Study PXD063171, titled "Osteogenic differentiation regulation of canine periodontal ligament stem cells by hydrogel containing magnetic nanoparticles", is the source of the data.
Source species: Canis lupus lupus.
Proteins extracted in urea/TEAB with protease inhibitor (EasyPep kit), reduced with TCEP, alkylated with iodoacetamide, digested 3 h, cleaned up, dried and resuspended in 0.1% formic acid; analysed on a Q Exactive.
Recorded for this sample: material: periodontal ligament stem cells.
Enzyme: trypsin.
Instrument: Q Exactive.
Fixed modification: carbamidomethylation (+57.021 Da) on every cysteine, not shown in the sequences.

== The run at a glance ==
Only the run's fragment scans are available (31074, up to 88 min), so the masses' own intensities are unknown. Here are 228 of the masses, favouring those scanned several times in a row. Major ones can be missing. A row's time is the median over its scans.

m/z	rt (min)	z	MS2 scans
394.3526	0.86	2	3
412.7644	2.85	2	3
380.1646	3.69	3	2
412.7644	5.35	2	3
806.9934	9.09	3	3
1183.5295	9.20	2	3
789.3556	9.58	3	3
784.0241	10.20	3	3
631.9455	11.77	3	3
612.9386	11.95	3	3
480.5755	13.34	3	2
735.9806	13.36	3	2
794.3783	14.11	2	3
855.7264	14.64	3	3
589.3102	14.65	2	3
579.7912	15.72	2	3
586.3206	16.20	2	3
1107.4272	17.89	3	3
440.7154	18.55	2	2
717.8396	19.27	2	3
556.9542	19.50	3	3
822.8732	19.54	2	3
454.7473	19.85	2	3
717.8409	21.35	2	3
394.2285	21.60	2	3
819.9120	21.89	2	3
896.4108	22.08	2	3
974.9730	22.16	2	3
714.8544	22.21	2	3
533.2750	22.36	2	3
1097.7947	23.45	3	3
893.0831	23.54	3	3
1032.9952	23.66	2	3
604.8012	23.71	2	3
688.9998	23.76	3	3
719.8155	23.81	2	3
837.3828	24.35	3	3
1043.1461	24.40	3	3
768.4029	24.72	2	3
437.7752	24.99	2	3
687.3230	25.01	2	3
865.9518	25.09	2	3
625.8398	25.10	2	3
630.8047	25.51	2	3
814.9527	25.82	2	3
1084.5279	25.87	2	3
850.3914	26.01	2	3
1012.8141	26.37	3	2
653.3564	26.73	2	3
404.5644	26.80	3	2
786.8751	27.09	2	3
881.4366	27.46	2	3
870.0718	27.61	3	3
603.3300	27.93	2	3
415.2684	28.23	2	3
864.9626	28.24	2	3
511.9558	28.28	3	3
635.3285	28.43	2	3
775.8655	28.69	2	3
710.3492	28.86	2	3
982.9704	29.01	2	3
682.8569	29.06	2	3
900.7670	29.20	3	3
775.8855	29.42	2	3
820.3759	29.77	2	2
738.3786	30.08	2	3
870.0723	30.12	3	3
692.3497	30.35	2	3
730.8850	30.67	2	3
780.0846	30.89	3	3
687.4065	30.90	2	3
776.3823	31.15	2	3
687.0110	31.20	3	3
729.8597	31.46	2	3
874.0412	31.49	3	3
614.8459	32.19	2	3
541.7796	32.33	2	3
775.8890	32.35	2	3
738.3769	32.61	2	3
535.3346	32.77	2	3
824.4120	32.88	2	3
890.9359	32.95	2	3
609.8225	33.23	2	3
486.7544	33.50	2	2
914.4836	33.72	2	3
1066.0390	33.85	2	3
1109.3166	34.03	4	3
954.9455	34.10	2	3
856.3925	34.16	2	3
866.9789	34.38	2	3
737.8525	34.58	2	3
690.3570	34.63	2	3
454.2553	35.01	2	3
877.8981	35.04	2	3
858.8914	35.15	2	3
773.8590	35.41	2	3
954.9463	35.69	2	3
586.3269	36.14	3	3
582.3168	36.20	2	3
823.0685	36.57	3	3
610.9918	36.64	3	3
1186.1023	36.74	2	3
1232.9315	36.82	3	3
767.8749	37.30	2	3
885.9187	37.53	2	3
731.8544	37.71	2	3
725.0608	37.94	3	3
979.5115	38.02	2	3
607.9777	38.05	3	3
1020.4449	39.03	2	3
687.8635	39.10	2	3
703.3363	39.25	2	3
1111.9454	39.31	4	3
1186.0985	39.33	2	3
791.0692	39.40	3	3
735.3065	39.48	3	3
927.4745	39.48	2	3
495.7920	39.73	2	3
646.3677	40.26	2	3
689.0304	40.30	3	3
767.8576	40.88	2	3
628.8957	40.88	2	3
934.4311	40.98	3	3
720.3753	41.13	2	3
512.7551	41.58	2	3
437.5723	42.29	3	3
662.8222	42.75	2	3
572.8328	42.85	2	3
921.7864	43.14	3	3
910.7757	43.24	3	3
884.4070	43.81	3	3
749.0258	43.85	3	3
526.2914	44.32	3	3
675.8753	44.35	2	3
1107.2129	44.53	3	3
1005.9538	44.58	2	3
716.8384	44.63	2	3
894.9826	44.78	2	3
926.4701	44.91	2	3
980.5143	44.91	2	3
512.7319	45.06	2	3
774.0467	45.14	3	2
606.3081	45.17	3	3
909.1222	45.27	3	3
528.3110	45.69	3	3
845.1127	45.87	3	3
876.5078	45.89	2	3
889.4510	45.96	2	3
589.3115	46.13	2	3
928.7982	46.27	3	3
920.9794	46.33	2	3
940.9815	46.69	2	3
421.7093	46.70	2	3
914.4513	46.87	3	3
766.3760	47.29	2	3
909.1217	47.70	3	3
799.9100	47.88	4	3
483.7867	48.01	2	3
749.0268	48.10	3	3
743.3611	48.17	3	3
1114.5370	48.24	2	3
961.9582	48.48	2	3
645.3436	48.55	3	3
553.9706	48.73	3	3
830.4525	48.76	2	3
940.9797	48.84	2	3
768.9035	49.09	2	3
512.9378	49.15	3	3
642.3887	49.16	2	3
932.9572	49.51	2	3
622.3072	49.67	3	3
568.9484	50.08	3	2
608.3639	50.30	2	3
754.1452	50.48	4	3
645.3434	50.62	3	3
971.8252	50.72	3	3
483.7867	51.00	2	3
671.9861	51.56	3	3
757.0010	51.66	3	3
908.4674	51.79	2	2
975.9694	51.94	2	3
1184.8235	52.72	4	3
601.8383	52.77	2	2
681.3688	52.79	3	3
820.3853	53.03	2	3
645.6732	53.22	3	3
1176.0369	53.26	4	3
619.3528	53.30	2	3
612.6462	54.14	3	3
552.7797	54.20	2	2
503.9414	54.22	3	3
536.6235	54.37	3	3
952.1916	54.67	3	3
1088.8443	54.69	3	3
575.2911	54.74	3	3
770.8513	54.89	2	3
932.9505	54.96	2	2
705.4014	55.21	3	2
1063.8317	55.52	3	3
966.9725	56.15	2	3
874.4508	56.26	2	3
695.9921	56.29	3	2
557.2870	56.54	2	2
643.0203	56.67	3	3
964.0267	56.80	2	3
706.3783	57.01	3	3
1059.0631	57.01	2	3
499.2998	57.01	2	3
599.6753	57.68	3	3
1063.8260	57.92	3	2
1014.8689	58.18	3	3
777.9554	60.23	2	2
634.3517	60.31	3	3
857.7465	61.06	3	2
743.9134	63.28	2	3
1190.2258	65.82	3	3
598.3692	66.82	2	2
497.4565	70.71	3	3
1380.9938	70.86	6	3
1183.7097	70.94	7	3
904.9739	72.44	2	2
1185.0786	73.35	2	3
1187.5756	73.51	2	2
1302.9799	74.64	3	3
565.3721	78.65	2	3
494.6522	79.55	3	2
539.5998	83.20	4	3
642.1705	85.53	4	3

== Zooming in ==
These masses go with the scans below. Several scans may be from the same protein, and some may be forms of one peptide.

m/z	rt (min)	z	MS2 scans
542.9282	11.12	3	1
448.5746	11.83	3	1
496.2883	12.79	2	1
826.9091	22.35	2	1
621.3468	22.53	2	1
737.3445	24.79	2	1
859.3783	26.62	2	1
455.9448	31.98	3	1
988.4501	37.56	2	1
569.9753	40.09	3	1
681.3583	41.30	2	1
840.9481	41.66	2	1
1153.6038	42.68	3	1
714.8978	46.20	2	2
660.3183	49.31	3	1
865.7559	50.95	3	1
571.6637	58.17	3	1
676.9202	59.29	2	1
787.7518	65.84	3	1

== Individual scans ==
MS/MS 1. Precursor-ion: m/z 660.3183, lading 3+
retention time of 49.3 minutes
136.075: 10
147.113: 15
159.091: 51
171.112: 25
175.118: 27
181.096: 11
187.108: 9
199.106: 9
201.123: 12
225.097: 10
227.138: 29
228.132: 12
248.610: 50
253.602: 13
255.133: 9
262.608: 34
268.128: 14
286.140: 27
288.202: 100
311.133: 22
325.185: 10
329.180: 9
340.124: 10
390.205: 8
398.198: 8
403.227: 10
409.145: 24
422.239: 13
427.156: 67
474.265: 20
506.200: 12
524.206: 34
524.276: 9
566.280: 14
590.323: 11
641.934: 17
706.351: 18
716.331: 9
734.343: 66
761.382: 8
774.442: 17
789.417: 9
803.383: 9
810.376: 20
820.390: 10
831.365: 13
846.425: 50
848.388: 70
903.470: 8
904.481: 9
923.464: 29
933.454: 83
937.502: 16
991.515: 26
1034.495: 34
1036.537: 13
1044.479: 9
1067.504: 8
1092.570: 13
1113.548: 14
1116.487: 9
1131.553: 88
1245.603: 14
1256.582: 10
Possible identities:
  HSDSPPLNPTSWWADLR (confidence 99%)
Identified fragments: 175.12: y1, 288.20: y2, 403.23: y3, 474.27: y4, 846.43: y6, 933.45: y7, 1034.50: y8, 1131.55: y9, 566.28: y9++, 1245.60: y10, 225.10: b2, 340.12: b3, 427.16: b4, 524.21: b5, 262.61: b5++, 311.13: b6++, 734.34: b7, 848.39: b8, 1113.55: y9-H2O, 409.15: b4-H2O, 506.20: b5-H2O, 253.60: b5-H2O++, 716.33: b7-H2O, 831.37: b8-NH3, 1116.49: b11-NH3, 706.35: a7, 820.39: a8, 171.11: internal PT-CO, 181.10: internal PT-H2O, 199.11: internal PT, 228.13: internal LN, 268.13: internal PTS-H2O, 286.14: internal PTS, 325.19: internal PLN, 422.24: internal PPLN, 159.09: imm. W

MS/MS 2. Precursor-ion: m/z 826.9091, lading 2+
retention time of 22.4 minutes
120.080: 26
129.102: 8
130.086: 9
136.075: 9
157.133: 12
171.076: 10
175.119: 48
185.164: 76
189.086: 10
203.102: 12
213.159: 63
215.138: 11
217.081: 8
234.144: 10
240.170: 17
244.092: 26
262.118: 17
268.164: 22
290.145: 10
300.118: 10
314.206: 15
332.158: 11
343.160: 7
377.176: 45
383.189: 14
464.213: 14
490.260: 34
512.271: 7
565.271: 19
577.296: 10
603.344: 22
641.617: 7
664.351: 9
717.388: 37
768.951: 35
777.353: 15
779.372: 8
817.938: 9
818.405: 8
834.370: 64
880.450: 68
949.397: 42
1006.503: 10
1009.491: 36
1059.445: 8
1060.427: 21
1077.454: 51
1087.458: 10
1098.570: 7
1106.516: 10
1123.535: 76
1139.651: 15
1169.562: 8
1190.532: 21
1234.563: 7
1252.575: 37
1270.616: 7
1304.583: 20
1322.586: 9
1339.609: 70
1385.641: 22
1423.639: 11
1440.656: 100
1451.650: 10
Possible identities:
  VLTSENEYNLLSDR (confidence 99%)
Identified fragments: 175.12: y1, 290.15: y2, 377.18: y3, 490.26: y4, 603.34: y5, 717.39: y6, 880.45: y7, 1009.49: y8, 1123.54: y9, 1252.58: y10, 1339.61: y11, 1440.66: y12, 213.16: b2, 314.21: b3, 1106.52: y9-NH3, 1234.56: y10-H2O, 1322.59: y11-NH3, 1423.64: y12-NH3, 512.27: b5-H2O, 185.16: a2, 171.08: internal TS-H2O, 189.09: internal TS, 215.14: internal LT, 217.08: internal SE, 244.09: internal EN, 136.08: imm. Y

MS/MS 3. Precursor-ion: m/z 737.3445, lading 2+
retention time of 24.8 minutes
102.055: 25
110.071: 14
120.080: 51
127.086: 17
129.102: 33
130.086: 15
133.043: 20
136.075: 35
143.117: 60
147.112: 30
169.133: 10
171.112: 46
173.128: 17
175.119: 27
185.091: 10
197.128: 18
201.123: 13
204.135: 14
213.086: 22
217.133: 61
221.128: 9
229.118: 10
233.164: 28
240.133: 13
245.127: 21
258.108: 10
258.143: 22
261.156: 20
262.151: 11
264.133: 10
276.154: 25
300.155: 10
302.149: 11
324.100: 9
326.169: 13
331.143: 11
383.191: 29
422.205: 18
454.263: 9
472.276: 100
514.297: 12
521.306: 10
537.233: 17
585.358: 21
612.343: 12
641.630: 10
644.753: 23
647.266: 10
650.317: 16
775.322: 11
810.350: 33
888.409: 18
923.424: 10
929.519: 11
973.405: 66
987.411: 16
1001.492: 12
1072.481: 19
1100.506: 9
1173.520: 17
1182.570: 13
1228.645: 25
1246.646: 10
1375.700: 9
Possible identities:
  GLETVYCIDSMGK isolated at M+1 (confidence 99%)
Identified fragments: 147.11: y1, 204.14: y2, 422.21: y4, 537.23: y5, 650.32: y6, 810.35: y7, 973.41: y8, 1072.48: y9, 1173.52: y10, 171.11: b2, 300.16: b3, 129.10: y1-H2O, 130.09: y1-NH3, 383.19: b4-H2O, 143.12: a2, 102.06: imm. E, 133.04: imm. C(cam), 136.08: imm. Y

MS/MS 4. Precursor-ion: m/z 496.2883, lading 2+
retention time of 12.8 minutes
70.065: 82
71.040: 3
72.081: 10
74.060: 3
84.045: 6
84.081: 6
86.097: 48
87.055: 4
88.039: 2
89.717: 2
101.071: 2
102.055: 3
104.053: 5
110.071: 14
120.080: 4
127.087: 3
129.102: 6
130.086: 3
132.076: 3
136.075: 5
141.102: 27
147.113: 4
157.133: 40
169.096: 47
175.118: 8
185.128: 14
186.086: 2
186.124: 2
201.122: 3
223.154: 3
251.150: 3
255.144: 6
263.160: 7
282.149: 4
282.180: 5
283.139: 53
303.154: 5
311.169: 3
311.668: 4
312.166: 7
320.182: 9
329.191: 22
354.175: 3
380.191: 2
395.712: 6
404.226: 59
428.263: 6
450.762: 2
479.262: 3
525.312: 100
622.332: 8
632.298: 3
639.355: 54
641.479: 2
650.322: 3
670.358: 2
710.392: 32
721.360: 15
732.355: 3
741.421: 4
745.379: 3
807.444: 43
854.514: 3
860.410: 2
Possible identities:
  ALPANPVPGR (confidence 99%)
Identified fragments: 175.12: y1, 329.19: y3, 428.26: y4, 525.31: y5, 263.16: y5++, 639.36: y6, 320.18: y6++, 710.39: y7, 807.44: y8, 404.23: y8++, 185.13: b2, 282.18: b3, 312.17: y3-NH3, 622.33: y6-NH3, 311.67: y6-NH3++, 395.71: y8-NH3++, 157.13: a2, 141.10: internal PA-CO, 169.10: internal PA, 186.09: internal AN, 283.14: internal PAN, 311.17: internal NPV, 380.19: internal PANP, 479.26: internal PANPV, 70.07: imm. P, 72.08: imm. V, 86.10: imm. L/I, 87.06: imm. N

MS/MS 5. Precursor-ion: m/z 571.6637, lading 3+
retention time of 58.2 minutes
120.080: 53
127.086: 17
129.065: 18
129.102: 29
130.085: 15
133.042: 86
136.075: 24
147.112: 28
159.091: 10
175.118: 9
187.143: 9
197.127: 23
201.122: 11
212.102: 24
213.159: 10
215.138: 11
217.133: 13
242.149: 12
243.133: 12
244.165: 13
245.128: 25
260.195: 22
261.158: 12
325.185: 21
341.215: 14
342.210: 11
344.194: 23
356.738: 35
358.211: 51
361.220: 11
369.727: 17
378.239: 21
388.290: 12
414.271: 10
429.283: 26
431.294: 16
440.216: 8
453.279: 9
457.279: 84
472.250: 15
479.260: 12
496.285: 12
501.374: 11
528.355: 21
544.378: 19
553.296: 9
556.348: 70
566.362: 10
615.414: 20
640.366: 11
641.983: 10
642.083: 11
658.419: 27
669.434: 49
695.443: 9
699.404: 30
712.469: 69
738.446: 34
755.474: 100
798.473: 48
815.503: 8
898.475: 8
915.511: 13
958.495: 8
Possible identities:
  VPFLVLECPNLK[+43.0058]LK (confidence 90%)
Identified fragments: 147.11: y1, 260.20: y2, 431.29: y3, 544.38: y4, 658.42: y5, 755.47: y6, 378.24: y6++, 915.51: y7, 197.13: b2, 344.19: b3, 457.28: b4, 556.35: b5, 669.43: b6, 798.47: b7, 958.50: b8, 129.10: y1-H2O, 130.09: y1-NH3, 414.27: y3-NH3, 738.45: y6-NH3, 369.73: y6-NH3++, 898.48: y7-NH3, 429.28: a4, 528.36: a5, 212.10: internal PN, 213.16: internal LV, 215.14: internal LE-CO, 217.13: internal PF-CO, 243.13: internal LE, 245.13: internal PF, 261.16: internal FL, 325.19: internal PNL, 358.21: internal PFL, 496.29: internal PNLK[+43.0058], 699.40: internal PFLVLE, 120.08: imm. F, 133.04: imm. C(cam)

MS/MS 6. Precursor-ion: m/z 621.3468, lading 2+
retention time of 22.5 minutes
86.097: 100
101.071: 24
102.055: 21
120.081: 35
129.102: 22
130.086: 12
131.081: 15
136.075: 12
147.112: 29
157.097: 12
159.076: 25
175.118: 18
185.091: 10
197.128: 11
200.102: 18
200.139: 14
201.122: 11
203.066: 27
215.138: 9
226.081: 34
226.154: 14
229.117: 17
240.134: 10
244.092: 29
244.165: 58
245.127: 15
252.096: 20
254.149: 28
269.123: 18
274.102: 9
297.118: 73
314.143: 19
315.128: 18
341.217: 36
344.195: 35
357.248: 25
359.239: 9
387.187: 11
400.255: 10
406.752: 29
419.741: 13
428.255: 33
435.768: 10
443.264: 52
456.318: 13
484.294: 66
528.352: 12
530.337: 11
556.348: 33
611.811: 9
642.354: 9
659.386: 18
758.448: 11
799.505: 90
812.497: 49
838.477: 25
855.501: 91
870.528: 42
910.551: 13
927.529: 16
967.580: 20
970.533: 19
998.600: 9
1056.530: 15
Possible identities:
  ENAQPFVVLPK (confidence 99%)
Identified fragments: 147.11: y1, 244.17: y2, 357.25: y3, 456.32: y4, 799.51: y7, 400.26: y7++, 998.60: y9, 244.09: b2, 315.13: b3, 129.10: y1-H2O, 130.09: y1-NH3, 226.15: y2-H2O, 226.08: b2-H2O, 297.12: b3-H2O, 102.06: a1, 314.14: internal NAQ, 344.20: internal PFV, 443.26: internal PFVV, 556.35: internal PFVVL, 86.10: imm. L/I, 101.07: imm. Q, 120.08: imm. F

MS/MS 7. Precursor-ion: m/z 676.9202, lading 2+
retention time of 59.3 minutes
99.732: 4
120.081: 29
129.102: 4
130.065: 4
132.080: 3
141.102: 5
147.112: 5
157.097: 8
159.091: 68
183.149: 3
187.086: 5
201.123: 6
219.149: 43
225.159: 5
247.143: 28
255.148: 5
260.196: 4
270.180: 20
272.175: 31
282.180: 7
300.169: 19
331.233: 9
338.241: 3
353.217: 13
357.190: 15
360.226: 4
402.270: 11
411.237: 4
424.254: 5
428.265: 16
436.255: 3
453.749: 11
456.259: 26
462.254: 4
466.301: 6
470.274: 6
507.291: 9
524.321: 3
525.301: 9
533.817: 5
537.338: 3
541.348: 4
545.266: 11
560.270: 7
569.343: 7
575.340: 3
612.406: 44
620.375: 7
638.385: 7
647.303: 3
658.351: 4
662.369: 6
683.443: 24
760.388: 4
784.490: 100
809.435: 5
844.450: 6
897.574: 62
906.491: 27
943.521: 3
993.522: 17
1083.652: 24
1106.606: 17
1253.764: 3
Possible identities:
  VGLWITAPIAALK (confidence 99%)
Identified fragments: 147.11: y1, 260.20: y2, 331.23: y3, 402.27: y4, 612.41: y6, 683.44: y7, 784.49: y8, 897.57: y9, 1083.65: y10, 1253.76: y12, 157.10: b2, 270.18: b3, 456.26: b4, 569.34: b5, 533.82: y10-NH3++, 129.10: a2, 428.27: a4, 541.35: a5, 272.18: internal LW-CO, 282.18: internal API, 300.17: internal LW, 353.22: internal APIA, 357.19: internal GLW, 466.30: internal PIAAL, 470.27: internal GLWI, 159.09: imm. W

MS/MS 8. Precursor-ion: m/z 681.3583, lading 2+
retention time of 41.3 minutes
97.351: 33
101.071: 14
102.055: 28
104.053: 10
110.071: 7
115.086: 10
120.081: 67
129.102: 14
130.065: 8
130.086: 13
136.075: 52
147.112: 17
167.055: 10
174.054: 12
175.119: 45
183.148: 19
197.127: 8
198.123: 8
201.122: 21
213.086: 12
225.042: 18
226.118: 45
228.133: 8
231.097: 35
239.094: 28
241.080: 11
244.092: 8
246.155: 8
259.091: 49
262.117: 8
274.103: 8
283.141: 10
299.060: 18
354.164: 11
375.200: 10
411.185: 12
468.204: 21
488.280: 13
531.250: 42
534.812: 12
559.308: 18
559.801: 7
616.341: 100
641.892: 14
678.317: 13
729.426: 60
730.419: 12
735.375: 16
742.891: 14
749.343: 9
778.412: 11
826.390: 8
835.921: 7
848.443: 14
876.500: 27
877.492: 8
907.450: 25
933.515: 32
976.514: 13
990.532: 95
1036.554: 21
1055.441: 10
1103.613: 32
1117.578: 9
Possible identities:
  EELGGFLGAELAR (confidence 99%)
Identified fragments: 175.12: y1, 246.16: y2, 488.28: y4, 616.34: y6, 729.43: y7, 876.50: y8, 933.52: y9, 990.53: y10, 1103.61: y11, 259.09: b2, 241.08: b2-H2O, 354.16: b3-H2O, 411.19: b4-H2O, 468.20: b5-H2O, 102.06: a1, 231.10: a2, 228.13: internal LGG, 262.12: internal GGF, 375.20: internal LGGF, 120.08: imm. F

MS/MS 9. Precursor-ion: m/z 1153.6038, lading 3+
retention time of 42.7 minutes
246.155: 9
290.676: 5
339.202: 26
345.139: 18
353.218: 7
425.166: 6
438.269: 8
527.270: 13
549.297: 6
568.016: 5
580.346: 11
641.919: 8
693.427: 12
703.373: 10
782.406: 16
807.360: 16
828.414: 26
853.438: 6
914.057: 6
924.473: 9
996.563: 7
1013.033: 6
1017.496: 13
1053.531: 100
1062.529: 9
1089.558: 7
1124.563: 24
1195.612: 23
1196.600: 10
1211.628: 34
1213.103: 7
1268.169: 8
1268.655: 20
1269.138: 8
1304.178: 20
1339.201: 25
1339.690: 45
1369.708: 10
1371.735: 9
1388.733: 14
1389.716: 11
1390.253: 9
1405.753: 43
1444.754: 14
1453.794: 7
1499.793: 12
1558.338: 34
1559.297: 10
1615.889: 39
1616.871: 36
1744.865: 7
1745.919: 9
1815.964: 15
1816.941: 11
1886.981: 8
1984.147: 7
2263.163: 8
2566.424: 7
Possible identities:
  SQEPIQVAALPEATHAAEPLPLAAPGAPTSPAEAR (confidence 90%)
Identified fragments: 246.16: y2, 828.41: y8, 1053.53: y11, 527.27: y11++, 1124.56: y12, 1195.61: y13, 1405.75: y15, 703.37: y15++, 1615.89: y17, 1815.96: y19, 1886.98: y20, 1211.63: y25++, 1268.17: y26++, 1339.20: y28++, 1388.73: y29++, 345.14: b3, 782.41: b7, 853.44: b8, 924.47: b9, 1089.56: y23-H2O++, 425.17: b4-NH3, 339.20: internal PIQ, 353.22: internal AALP, 438.27: internal PIQV, 580.35: internal PIQVAA

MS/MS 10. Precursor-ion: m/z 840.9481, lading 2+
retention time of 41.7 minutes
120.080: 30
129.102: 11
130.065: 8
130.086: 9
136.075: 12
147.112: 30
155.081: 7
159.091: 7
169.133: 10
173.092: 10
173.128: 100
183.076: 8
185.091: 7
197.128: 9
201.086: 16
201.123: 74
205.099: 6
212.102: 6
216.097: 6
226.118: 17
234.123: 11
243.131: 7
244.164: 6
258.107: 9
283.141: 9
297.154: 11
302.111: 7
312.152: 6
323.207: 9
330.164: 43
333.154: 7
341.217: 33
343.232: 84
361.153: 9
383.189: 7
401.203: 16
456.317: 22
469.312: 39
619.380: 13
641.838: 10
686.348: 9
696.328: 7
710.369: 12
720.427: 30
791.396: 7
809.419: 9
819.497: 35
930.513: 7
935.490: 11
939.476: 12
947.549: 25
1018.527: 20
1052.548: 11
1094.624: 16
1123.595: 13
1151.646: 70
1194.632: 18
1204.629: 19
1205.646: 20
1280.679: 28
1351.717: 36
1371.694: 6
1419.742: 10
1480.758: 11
Possible identities:
  SLEAEGFQVTYLPVK (confidence 99%)
Identified fragments: 147.11: y1, 343.23: y3, 456.32: y4, 619.38: y5, 720.43: y6, 819.50: y7, 947.55: y8, 1094.62: y9, 1151.65: y10, 1280.68: y11, 1351.72: y12, 1480.76: y13, 201.12: b2, 330.16: b3, 401.20: b4, 129.10: y1-H2O, 130.09: y1-NH3, 930.51: y8-NH3, 312.15: b3-H2O, 383.19: b4-H2O, 173.13: a2, 169.13: internal PV-CO, 173.09: internal EA-CO, 183.08: internal EA-H2O, 197.13: internal PV, 201.09: internal EA, 243.13: internal LE, 258.11: internal AEG, 333.15: internal GFQ, 120.08: imm. F, 136.08: imm. Y

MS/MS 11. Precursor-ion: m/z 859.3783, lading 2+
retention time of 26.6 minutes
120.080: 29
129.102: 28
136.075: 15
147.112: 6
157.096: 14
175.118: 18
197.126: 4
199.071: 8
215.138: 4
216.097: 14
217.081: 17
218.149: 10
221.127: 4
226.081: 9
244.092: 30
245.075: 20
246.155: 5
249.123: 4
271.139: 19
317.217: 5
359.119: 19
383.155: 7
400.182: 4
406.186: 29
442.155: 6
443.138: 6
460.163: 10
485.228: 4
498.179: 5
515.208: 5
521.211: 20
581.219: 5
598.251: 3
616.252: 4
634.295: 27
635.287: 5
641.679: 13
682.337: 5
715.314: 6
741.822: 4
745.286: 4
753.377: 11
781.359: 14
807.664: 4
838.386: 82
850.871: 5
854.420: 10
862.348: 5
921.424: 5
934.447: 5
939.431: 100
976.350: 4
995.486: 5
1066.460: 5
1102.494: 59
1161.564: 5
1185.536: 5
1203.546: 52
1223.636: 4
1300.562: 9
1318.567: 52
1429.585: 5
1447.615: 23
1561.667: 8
Possible identities:
  GVNEDTYTGFLDCAR (confidence 99%)
Identified fragments: 175.12: y1, 246.16: y2, 406.19: y3, 521.21: y4, 634.30: y5, 781.36: y6, 838.39: y7, 939.43: y8, 1102.49: y9, 1203.55: y10, 1318.57: y11, 1447.62: y12, 157.10: b2, 271.14: b3, 400.18: b4, 515.21: b5, 616.25: b6, 921.42: y8-H2O, 1185.54: y10-H2O, 1300.56: y11-H2O, 383.16: b4-NH3, 498.18: b5-NH3, 598.25: b6-H2O, 862.35: b8-H2O, 129.10: a2, 199.07: internal DT-H2O, 216.10: internal NE-CO, 217.08: internal DT, 226.08: internal NE-H2O, 244.09: internal NE, 245.08: internal ED, 359.12: internal NED, 460.16: internal NEDT, 120.08: imm. F, 136.08: imm. Y

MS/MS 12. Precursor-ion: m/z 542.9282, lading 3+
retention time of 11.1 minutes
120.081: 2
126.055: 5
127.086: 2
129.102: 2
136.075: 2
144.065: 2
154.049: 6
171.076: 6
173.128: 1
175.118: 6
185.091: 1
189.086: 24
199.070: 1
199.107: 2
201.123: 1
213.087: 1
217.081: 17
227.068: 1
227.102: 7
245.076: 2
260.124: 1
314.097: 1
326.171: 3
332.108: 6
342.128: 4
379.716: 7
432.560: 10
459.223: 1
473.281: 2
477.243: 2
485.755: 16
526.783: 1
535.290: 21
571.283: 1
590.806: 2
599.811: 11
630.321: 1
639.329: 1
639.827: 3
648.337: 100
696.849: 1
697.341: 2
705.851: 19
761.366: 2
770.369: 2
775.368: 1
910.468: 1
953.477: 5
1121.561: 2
Possible identities:
  SEDPEVPDREGLQR (confidence 99%)
Identified fragments: 175.12: y1, 473.28: y4, 379.72: y6++, 485.76: y8++, 535.29: y9++, 599.81: y10++, 648.34: y11++, 432.56: y11+++, 705.85: y12++, 770.37: y13++, 217.08: b2, 332.11: b3, 953.48: y8-NH3, 477.24: y8-NH3++, 590.81: y10-H2O++, 639.33: y11-H2O++, 639.83: y11-NH3++, 696.85: y12-H2O++, 697.34: y12-NH3++, 761.37: y13-H2O++, 199.07: b2-H2O, 314.10: b3-H2O, 189.09: a2, 185.09: internal DP-CO, 199.11: internal PE-CO, 213.09: internal DP, 227.10: internal PE, 245.08: internal ED, 326.17: internal PEV, 342.13: internal EDP

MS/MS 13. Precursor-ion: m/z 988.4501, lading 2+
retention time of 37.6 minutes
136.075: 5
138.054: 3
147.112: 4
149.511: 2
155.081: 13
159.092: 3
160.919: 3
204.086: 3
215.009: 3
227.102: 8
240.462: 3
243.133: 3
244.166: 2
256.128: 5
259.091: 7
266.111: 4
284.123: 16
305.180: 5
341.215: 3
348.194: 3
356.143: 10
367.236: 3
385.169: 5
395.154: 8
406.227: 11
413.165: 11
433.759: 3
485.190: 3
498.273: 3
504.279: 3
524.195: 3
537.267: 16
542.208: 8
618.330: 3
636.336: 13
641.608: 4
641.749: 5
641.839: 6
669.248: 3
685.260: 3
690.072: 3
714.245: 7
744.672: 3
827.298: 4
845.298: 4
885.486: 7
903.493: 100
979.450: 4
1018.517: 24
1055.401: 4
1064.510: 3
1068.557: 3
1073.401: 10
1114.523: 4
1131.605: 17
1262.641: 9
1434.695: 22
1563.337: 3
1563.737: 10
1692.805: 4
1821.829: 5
Possible identities:
  GPEEEGDMLDPGLVMTGTK (confidence 99%)
Identified fragments: 147.11: y1, 305.18: y3, 406.23: y4, 537.27: y5, 636.34: y6, 903.49: y9, 1018.52: y10, 1131.61: y11, 1262.64: y12, 1434.70: y14, 1563.74: y15, 1821.83: y17, 155.08: b2, 284.12: b3, 413.17: b4, 542.21: b5, 845.30: b8, 1073.40: b10, 618.33: y6-H2O, 885.49: y9-H2O, 266.11: b3-H2O, 395.15: b4-H2O, 524.20: b5-H2O, 1055.40: b10-H2O, 256.13: a3, 385.17: a4, 979.45: precursor-H2O++, 227.10: internal PE, 259.09: internal EE, 356.14: internal PEE, 498.27: internal PGLVM

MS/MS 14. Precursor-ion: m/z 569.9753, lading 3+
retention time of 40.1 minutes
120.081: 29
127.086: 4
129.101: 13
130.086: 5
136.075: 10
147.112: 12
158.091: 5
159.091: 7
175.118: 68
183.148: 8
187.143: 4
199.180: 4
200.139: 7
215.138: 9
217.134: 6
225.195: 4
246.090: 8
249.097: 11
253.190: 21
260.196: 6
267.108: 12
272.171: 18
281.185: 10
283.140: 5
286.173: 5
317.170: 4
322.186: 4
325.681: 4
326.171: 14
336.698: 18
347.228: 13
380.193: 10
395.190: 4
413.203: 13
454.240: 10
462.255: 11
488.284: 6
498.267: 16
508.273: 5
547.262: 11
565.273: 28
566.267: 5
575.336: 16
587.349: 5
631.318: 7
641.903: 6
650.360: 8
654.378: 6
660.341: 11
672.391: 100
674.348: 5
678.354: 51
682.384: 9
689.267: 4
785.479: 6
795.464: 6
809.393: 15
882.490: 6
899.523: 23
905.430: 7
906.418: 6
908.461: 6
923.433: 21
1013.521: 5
Possible identities:
  EHLGQLMNLPLDSLK (confidence 99%)
Identified fragments: 147.11: y1, 260.20: y2, 347.23: y3, 462.26: y4, 575.34: y5, 672.39: y6, 336.70: y6++, 785.48: y7, 899.52: y8, 267.11: b2, 380.19: b3, 565.27: b5, 283.14: b5++, 678.35: b6, 809.39: b7, 923.43: b8, 129.10: y1-H2O, 130.09: y1-NH3, 654.38: y6-H2O, 882.49: y8-NH3, 1013.52: y9-NH3, 249.10: b2-H2O, 547.26: b5-H2O, 660.34: b6-H2O, 905.43: b8-H2O, 906.42: b8-NH3, 650.36: a6, 246.09: internal MN, 326.17: internal PLD, 413.20: internal PLDS

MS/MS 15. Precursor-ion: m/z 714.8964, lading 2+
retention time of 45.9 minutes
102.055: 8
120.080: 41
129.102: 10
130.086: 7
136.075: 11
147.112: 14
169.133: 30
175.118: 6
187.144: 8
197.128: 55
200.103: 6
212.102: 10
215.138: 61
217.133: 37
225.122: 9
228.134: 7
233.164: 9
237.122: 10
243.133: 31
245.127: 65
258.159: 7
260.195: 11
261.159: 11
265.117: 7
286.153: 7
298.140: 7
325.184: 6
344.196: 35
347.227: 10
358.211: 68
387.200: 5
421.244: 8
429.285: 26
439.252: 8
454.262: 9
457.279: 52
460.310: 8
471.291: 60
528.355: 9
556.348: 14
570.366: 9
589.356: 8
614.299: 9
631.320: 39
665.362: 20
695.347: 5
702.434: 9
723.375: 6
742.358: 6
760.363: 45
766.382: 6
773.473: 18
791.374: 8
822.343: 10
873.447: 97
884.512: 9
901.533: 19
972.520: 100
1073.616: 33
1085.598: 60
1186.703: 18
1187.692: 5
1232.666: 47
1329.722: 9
Compared with scan 5, the neutral mass is about 284.19 Da lighter. The peaks in common include that scan's b2, b3, b4, b5, y1 and y2. Moved by the same mass: scan 5's y6 to 471.29 (y4 here), y7 to 631.32 (y5 here).
Possible identities:
  VPFLVLECPNLK (confidence 90%)
Identified fragments: 147.11: y1, 260.20: y2, 471.29: y4, 631.32: y5, 760.36: y6, 873.45: y7, 972.52: y8, 1085.60: y9, 1232.67: y10, 1329.72: y11, 665.36: y11++, 197.13: b2, 344.20: b3, 457.28: b4, 556.35: b5, 129.10: y1-H2O, 130.09: y1-NH3, 454.26: y4-NH3, 614.30: y5-NH3, 742.36: y6-H2O, 169.13: a2, 429.29: a4, 528.36: a5, 212.10: internal PN, 215.14: internal LE-CO, 217.13: internal PF-CO, 225.12: internal LE-H2O, 228.13: internal NL, 233.16: internal FL-CO, 243.13: internal LE, 245.13: internal PF, 261.16: internal FL, 325.18: internal PNL, 358.21: internal PFL, 570.37: internal PFLVL, 102.06: imm. E, 120.08: imm. F

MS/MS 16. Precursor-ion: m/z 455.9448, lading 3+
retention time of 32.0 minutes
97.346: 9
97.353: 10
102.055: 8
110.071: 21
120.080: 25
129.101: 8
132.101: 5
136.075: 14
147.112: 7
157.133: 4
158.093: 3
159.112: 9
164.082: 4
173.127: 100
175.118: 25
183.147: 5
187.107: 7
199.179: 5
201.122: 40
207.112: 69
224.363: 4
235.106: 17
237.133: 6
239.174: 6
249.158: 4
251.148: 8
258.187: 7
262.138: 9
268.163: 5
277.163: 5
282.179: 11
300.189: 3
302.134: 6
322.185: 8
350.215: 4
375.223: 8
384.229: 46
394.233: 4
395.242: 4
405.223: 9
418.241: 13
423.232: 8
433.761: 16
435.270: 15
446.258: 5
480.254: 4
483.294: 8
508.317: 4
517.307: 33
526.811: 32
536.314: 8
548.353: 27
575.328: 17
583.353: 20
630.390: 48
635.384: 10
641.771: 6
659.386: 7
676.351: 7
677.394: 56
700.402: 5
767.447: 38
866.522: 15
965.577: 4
Possible identities:
  SLISVVHLVTAAR (confidence 99%)
Identified fragments: 175.12: y1, 418.24: y4, 517.31: y5, 630.39: y6, 767.45: y7, 384.23: y7++, 866.52: y8, 433.76: y8++, 965.58: y9, 483.29: y9++, 526.81: y10++, 583.35: y11++, 201.12: b2, 158.09: y1-NH3, 375.22: y7-H2O++, 173.13: a2, 159.11: internal SV-CO, 187.11: internal SV, 237.13: internal VH, 251.15: internal HL, 282.18: internal ISV-H2O, 300.19: internal ISV, 350.22: internal VHL, 423.23: internal SVVH, 110.07: imm. H

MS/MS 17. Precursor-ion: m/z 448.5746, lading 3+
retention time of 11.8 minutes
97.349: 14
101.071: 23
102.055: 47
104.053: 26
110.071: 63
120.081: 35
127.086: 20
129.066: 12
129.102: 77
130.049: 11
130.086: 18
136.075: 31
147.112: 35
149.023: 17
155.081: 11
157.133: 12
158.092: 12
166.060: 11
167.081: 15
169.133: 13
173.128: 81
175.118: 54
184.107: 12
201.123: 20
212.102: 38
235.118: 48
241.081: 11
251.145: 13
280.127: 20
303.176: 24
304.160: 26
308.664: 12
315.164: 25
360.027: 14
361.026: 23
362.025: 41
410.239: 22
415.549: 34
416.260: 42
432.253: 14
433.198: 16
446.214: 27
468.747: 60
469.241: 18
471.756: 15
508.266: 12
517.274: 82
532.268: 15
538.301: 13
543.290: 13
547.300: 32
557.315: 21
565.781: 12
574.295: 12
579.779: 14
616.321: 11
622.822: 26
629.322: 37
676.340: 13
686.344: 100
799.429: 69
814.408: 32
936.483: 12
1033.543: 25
Possible identities:
  VPNPHLGPVEER (confidence 99%)
Identified fragments: 175.12: y1, 304.16: y2, 433.20: y3, 532.27: y4, 629.32: y5, 315.16: y5++, 686.34: y6, 799.43: y7, 936.48: y8, 468.75: y8++, 1033.54: y9, 517.27: y9++, 574.30: y10++, 622.82: y11++, 415.55: y11+++, 158.09: y1-NH3, 508.27: y9-H2O++, 565.78: y10-NH3++, 169.13: a2, 446.21: internal PNPH, 616.32: internal PNPHLG, 102.06: imm. E, 110.07: imm. H

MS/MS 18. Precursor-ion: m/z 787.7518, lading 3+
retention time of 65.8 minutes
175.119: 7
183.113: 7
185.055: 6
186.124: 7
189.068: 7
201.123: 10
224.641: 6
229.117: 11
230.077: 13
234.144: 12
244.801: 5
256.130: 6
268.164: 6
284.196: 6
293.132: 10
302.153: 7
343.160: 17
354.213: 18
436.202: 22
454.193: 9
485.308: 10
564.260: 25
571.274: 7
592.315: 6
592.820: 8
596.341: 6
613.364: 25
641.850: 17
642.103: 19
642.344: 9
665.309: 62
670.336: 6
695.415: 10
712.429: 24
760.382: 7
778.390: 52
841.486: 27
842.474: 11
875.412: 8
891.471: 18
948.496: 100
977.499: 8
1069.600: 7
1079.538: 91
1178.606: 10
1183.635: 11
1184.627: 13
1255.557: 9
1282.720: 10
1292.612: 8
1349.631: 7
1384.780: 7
Possible identities: not identified

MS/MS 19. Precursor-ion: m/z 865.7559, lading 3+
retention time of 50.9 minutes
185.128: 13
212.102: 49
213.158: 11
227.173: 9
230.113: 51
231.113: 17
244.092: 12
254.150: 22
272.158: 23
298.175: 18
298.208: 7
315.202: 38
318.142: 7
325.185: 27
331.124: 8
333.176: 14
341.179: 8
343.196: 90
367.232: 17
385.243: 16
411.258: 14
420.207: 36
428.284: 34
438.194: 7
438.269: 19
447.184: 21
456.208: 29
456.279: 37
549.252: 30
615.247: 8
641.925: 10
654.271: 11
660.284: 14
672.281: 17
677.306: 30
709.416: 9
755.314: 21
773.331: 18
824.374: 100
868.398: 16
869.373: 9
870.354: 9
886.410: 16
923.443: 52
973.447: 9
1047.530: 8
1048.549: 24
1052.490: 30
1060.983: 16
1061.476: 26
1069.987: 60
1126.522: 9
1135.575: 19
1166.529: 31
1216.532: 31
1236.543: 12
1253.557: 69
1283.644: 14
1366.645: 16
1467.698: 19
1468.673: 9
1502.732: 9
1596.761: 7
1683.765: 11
Possible identities:
  ASALLPGVSDSETLSNEVFQESGEK isolated at M+1 (confidence 99%)
Identified fragments: 333.18: y3, 420.21: y4, 549.25: y5, 677.31: y6, 824.37: y7, 923.44: y8, 1052.49: y9, 1166.53: y10, 1253.56: y11, 1366.65: y12, 1467.70: y13, 1683.77: y15, 1069.99: y20++, 1126.52: y21++, 230.11: b3, 343.20: b4, 456.28: b5, 709.42: b8, 660.28: y6-NH3, 1236.54: y11-NH3, 1060.98: y20-H2O++, 1061.48: y20-NH3++, 212.10: b3-H2O, 325.19: b4-H2O, 438.27: b5-H2O, 315.20: a4, 428.28: a5, 185.13: internal AL, 227.17: internal LL, 244.09: internal NE, 254.15: internal PGV, 272.16: internal SAL, 331.12: internal SNE, 341.18: internal PGVS, 367.23: internal LPGV, 385.24: internal SALL, 456.21: internal PGVSD

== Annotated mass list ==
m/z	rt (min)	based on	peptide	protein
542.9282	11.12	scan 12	SEDPEVPDREGLQR	SPNS1
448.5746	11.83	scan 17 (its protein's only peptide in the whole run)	VPNPHLGPVEER	DYSF (rests on one peptide)
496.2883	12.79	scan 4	ALPANPVPGR	ADAM19
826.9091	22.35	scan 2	VLTSENEYNLLSDR	Niban 1/2/3 domain-containing protein (A0A8C0M204)
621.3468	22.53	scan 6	ENAQPFVVLPK	Niban 1/2/3 domain-containing protein (A0A8C0M204)
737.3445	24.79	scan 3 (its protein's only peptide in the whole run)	GLETVYCIDSMGK isolated at M+1	Polypeptide N-acetylgalactosaminyltransferase (A0A8C0MNT9) (rests on one peptide)
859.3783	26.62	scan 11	GVNEDTYTGFLDCAR	SLC25A22
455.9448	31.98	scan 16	SLISVVHLVTAAR	CDP-diacylglycerol--inositol 3-phosphatidyltransferase (A0A8C0SQH3)
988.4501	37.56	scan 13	GPEEEGDMLDPGLVMTGTK	ADAM19
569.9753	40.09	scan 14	EHLGQLMNLPLDSLK	Niban 1/2/3 domain-containing protein (A0A8C0M204)
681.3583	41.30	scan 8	EELGGFLGAELAR	Niban 1/2/3 domain-containing protein (A0A8C0M204)
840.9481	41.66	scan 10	SLEAEGFQVTYLPVK	NFS1
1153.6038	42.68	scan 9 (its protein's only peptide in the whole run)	SQEPIQVAALPEATHAAEPLPLAAPGAPTSPAEAR	DMAC1 (rests on one peptide)
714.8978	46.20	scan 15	VPFLVLECPNLK	OSTC
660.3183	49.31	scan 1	HSDSPPLNPTSWWADLR	SPNS1
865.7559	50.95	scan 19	ASALLPGVSDSETLSNEVFQESGEK isolated at M+1	Niban 1/2/3 domain-containing protein (A0A8C0M204)
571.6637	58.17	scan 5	VPFLVLECPNLK[+43.0058]LK	OSTC
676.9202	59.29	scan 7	VGLWITAPIAALK	CDP-diacylglycerol--inositol 3-phosphatidyltransferase (A0A8C0SQH3)
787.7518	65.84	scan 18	no label	-

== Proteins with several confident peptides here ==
- Scans 1 and 12: 2 peptides of Protein spinster homolog 1 (SPNS1, A0A8I3MP81). These scans cover residues 350-363 and 563-579 of its 861 residues.
- Scans 2, 6, 8, 14 and 19: 5 peptides of Niban 1/2/3 domain-containing protein (A0A8C0M204). These scans cover residues 125-138, 150-160, 391-405, 601-625 and 791-803 of its 934 residues.
- Scans 4 and 13: 2 peptides of ADAM metallopeptidase domain 19 (ADAM19, A0A8C0RI86). These scans cover residues 604-622 and 852-861 of its 909 residues.
- Scans 5 and 15: 2 peptides of Oligosaccharyltransferase complex subunit OSTC (OSTC, P86218). These scans cover residues 7-20 of its 149 residues.
- Scans 7 and 16: 2 peptides of CDP-diacylglycerol--inositol 3-phosphatidyltransferase (A0A8C0SQH3). These scans cover residues 302-327 of its 341 residues.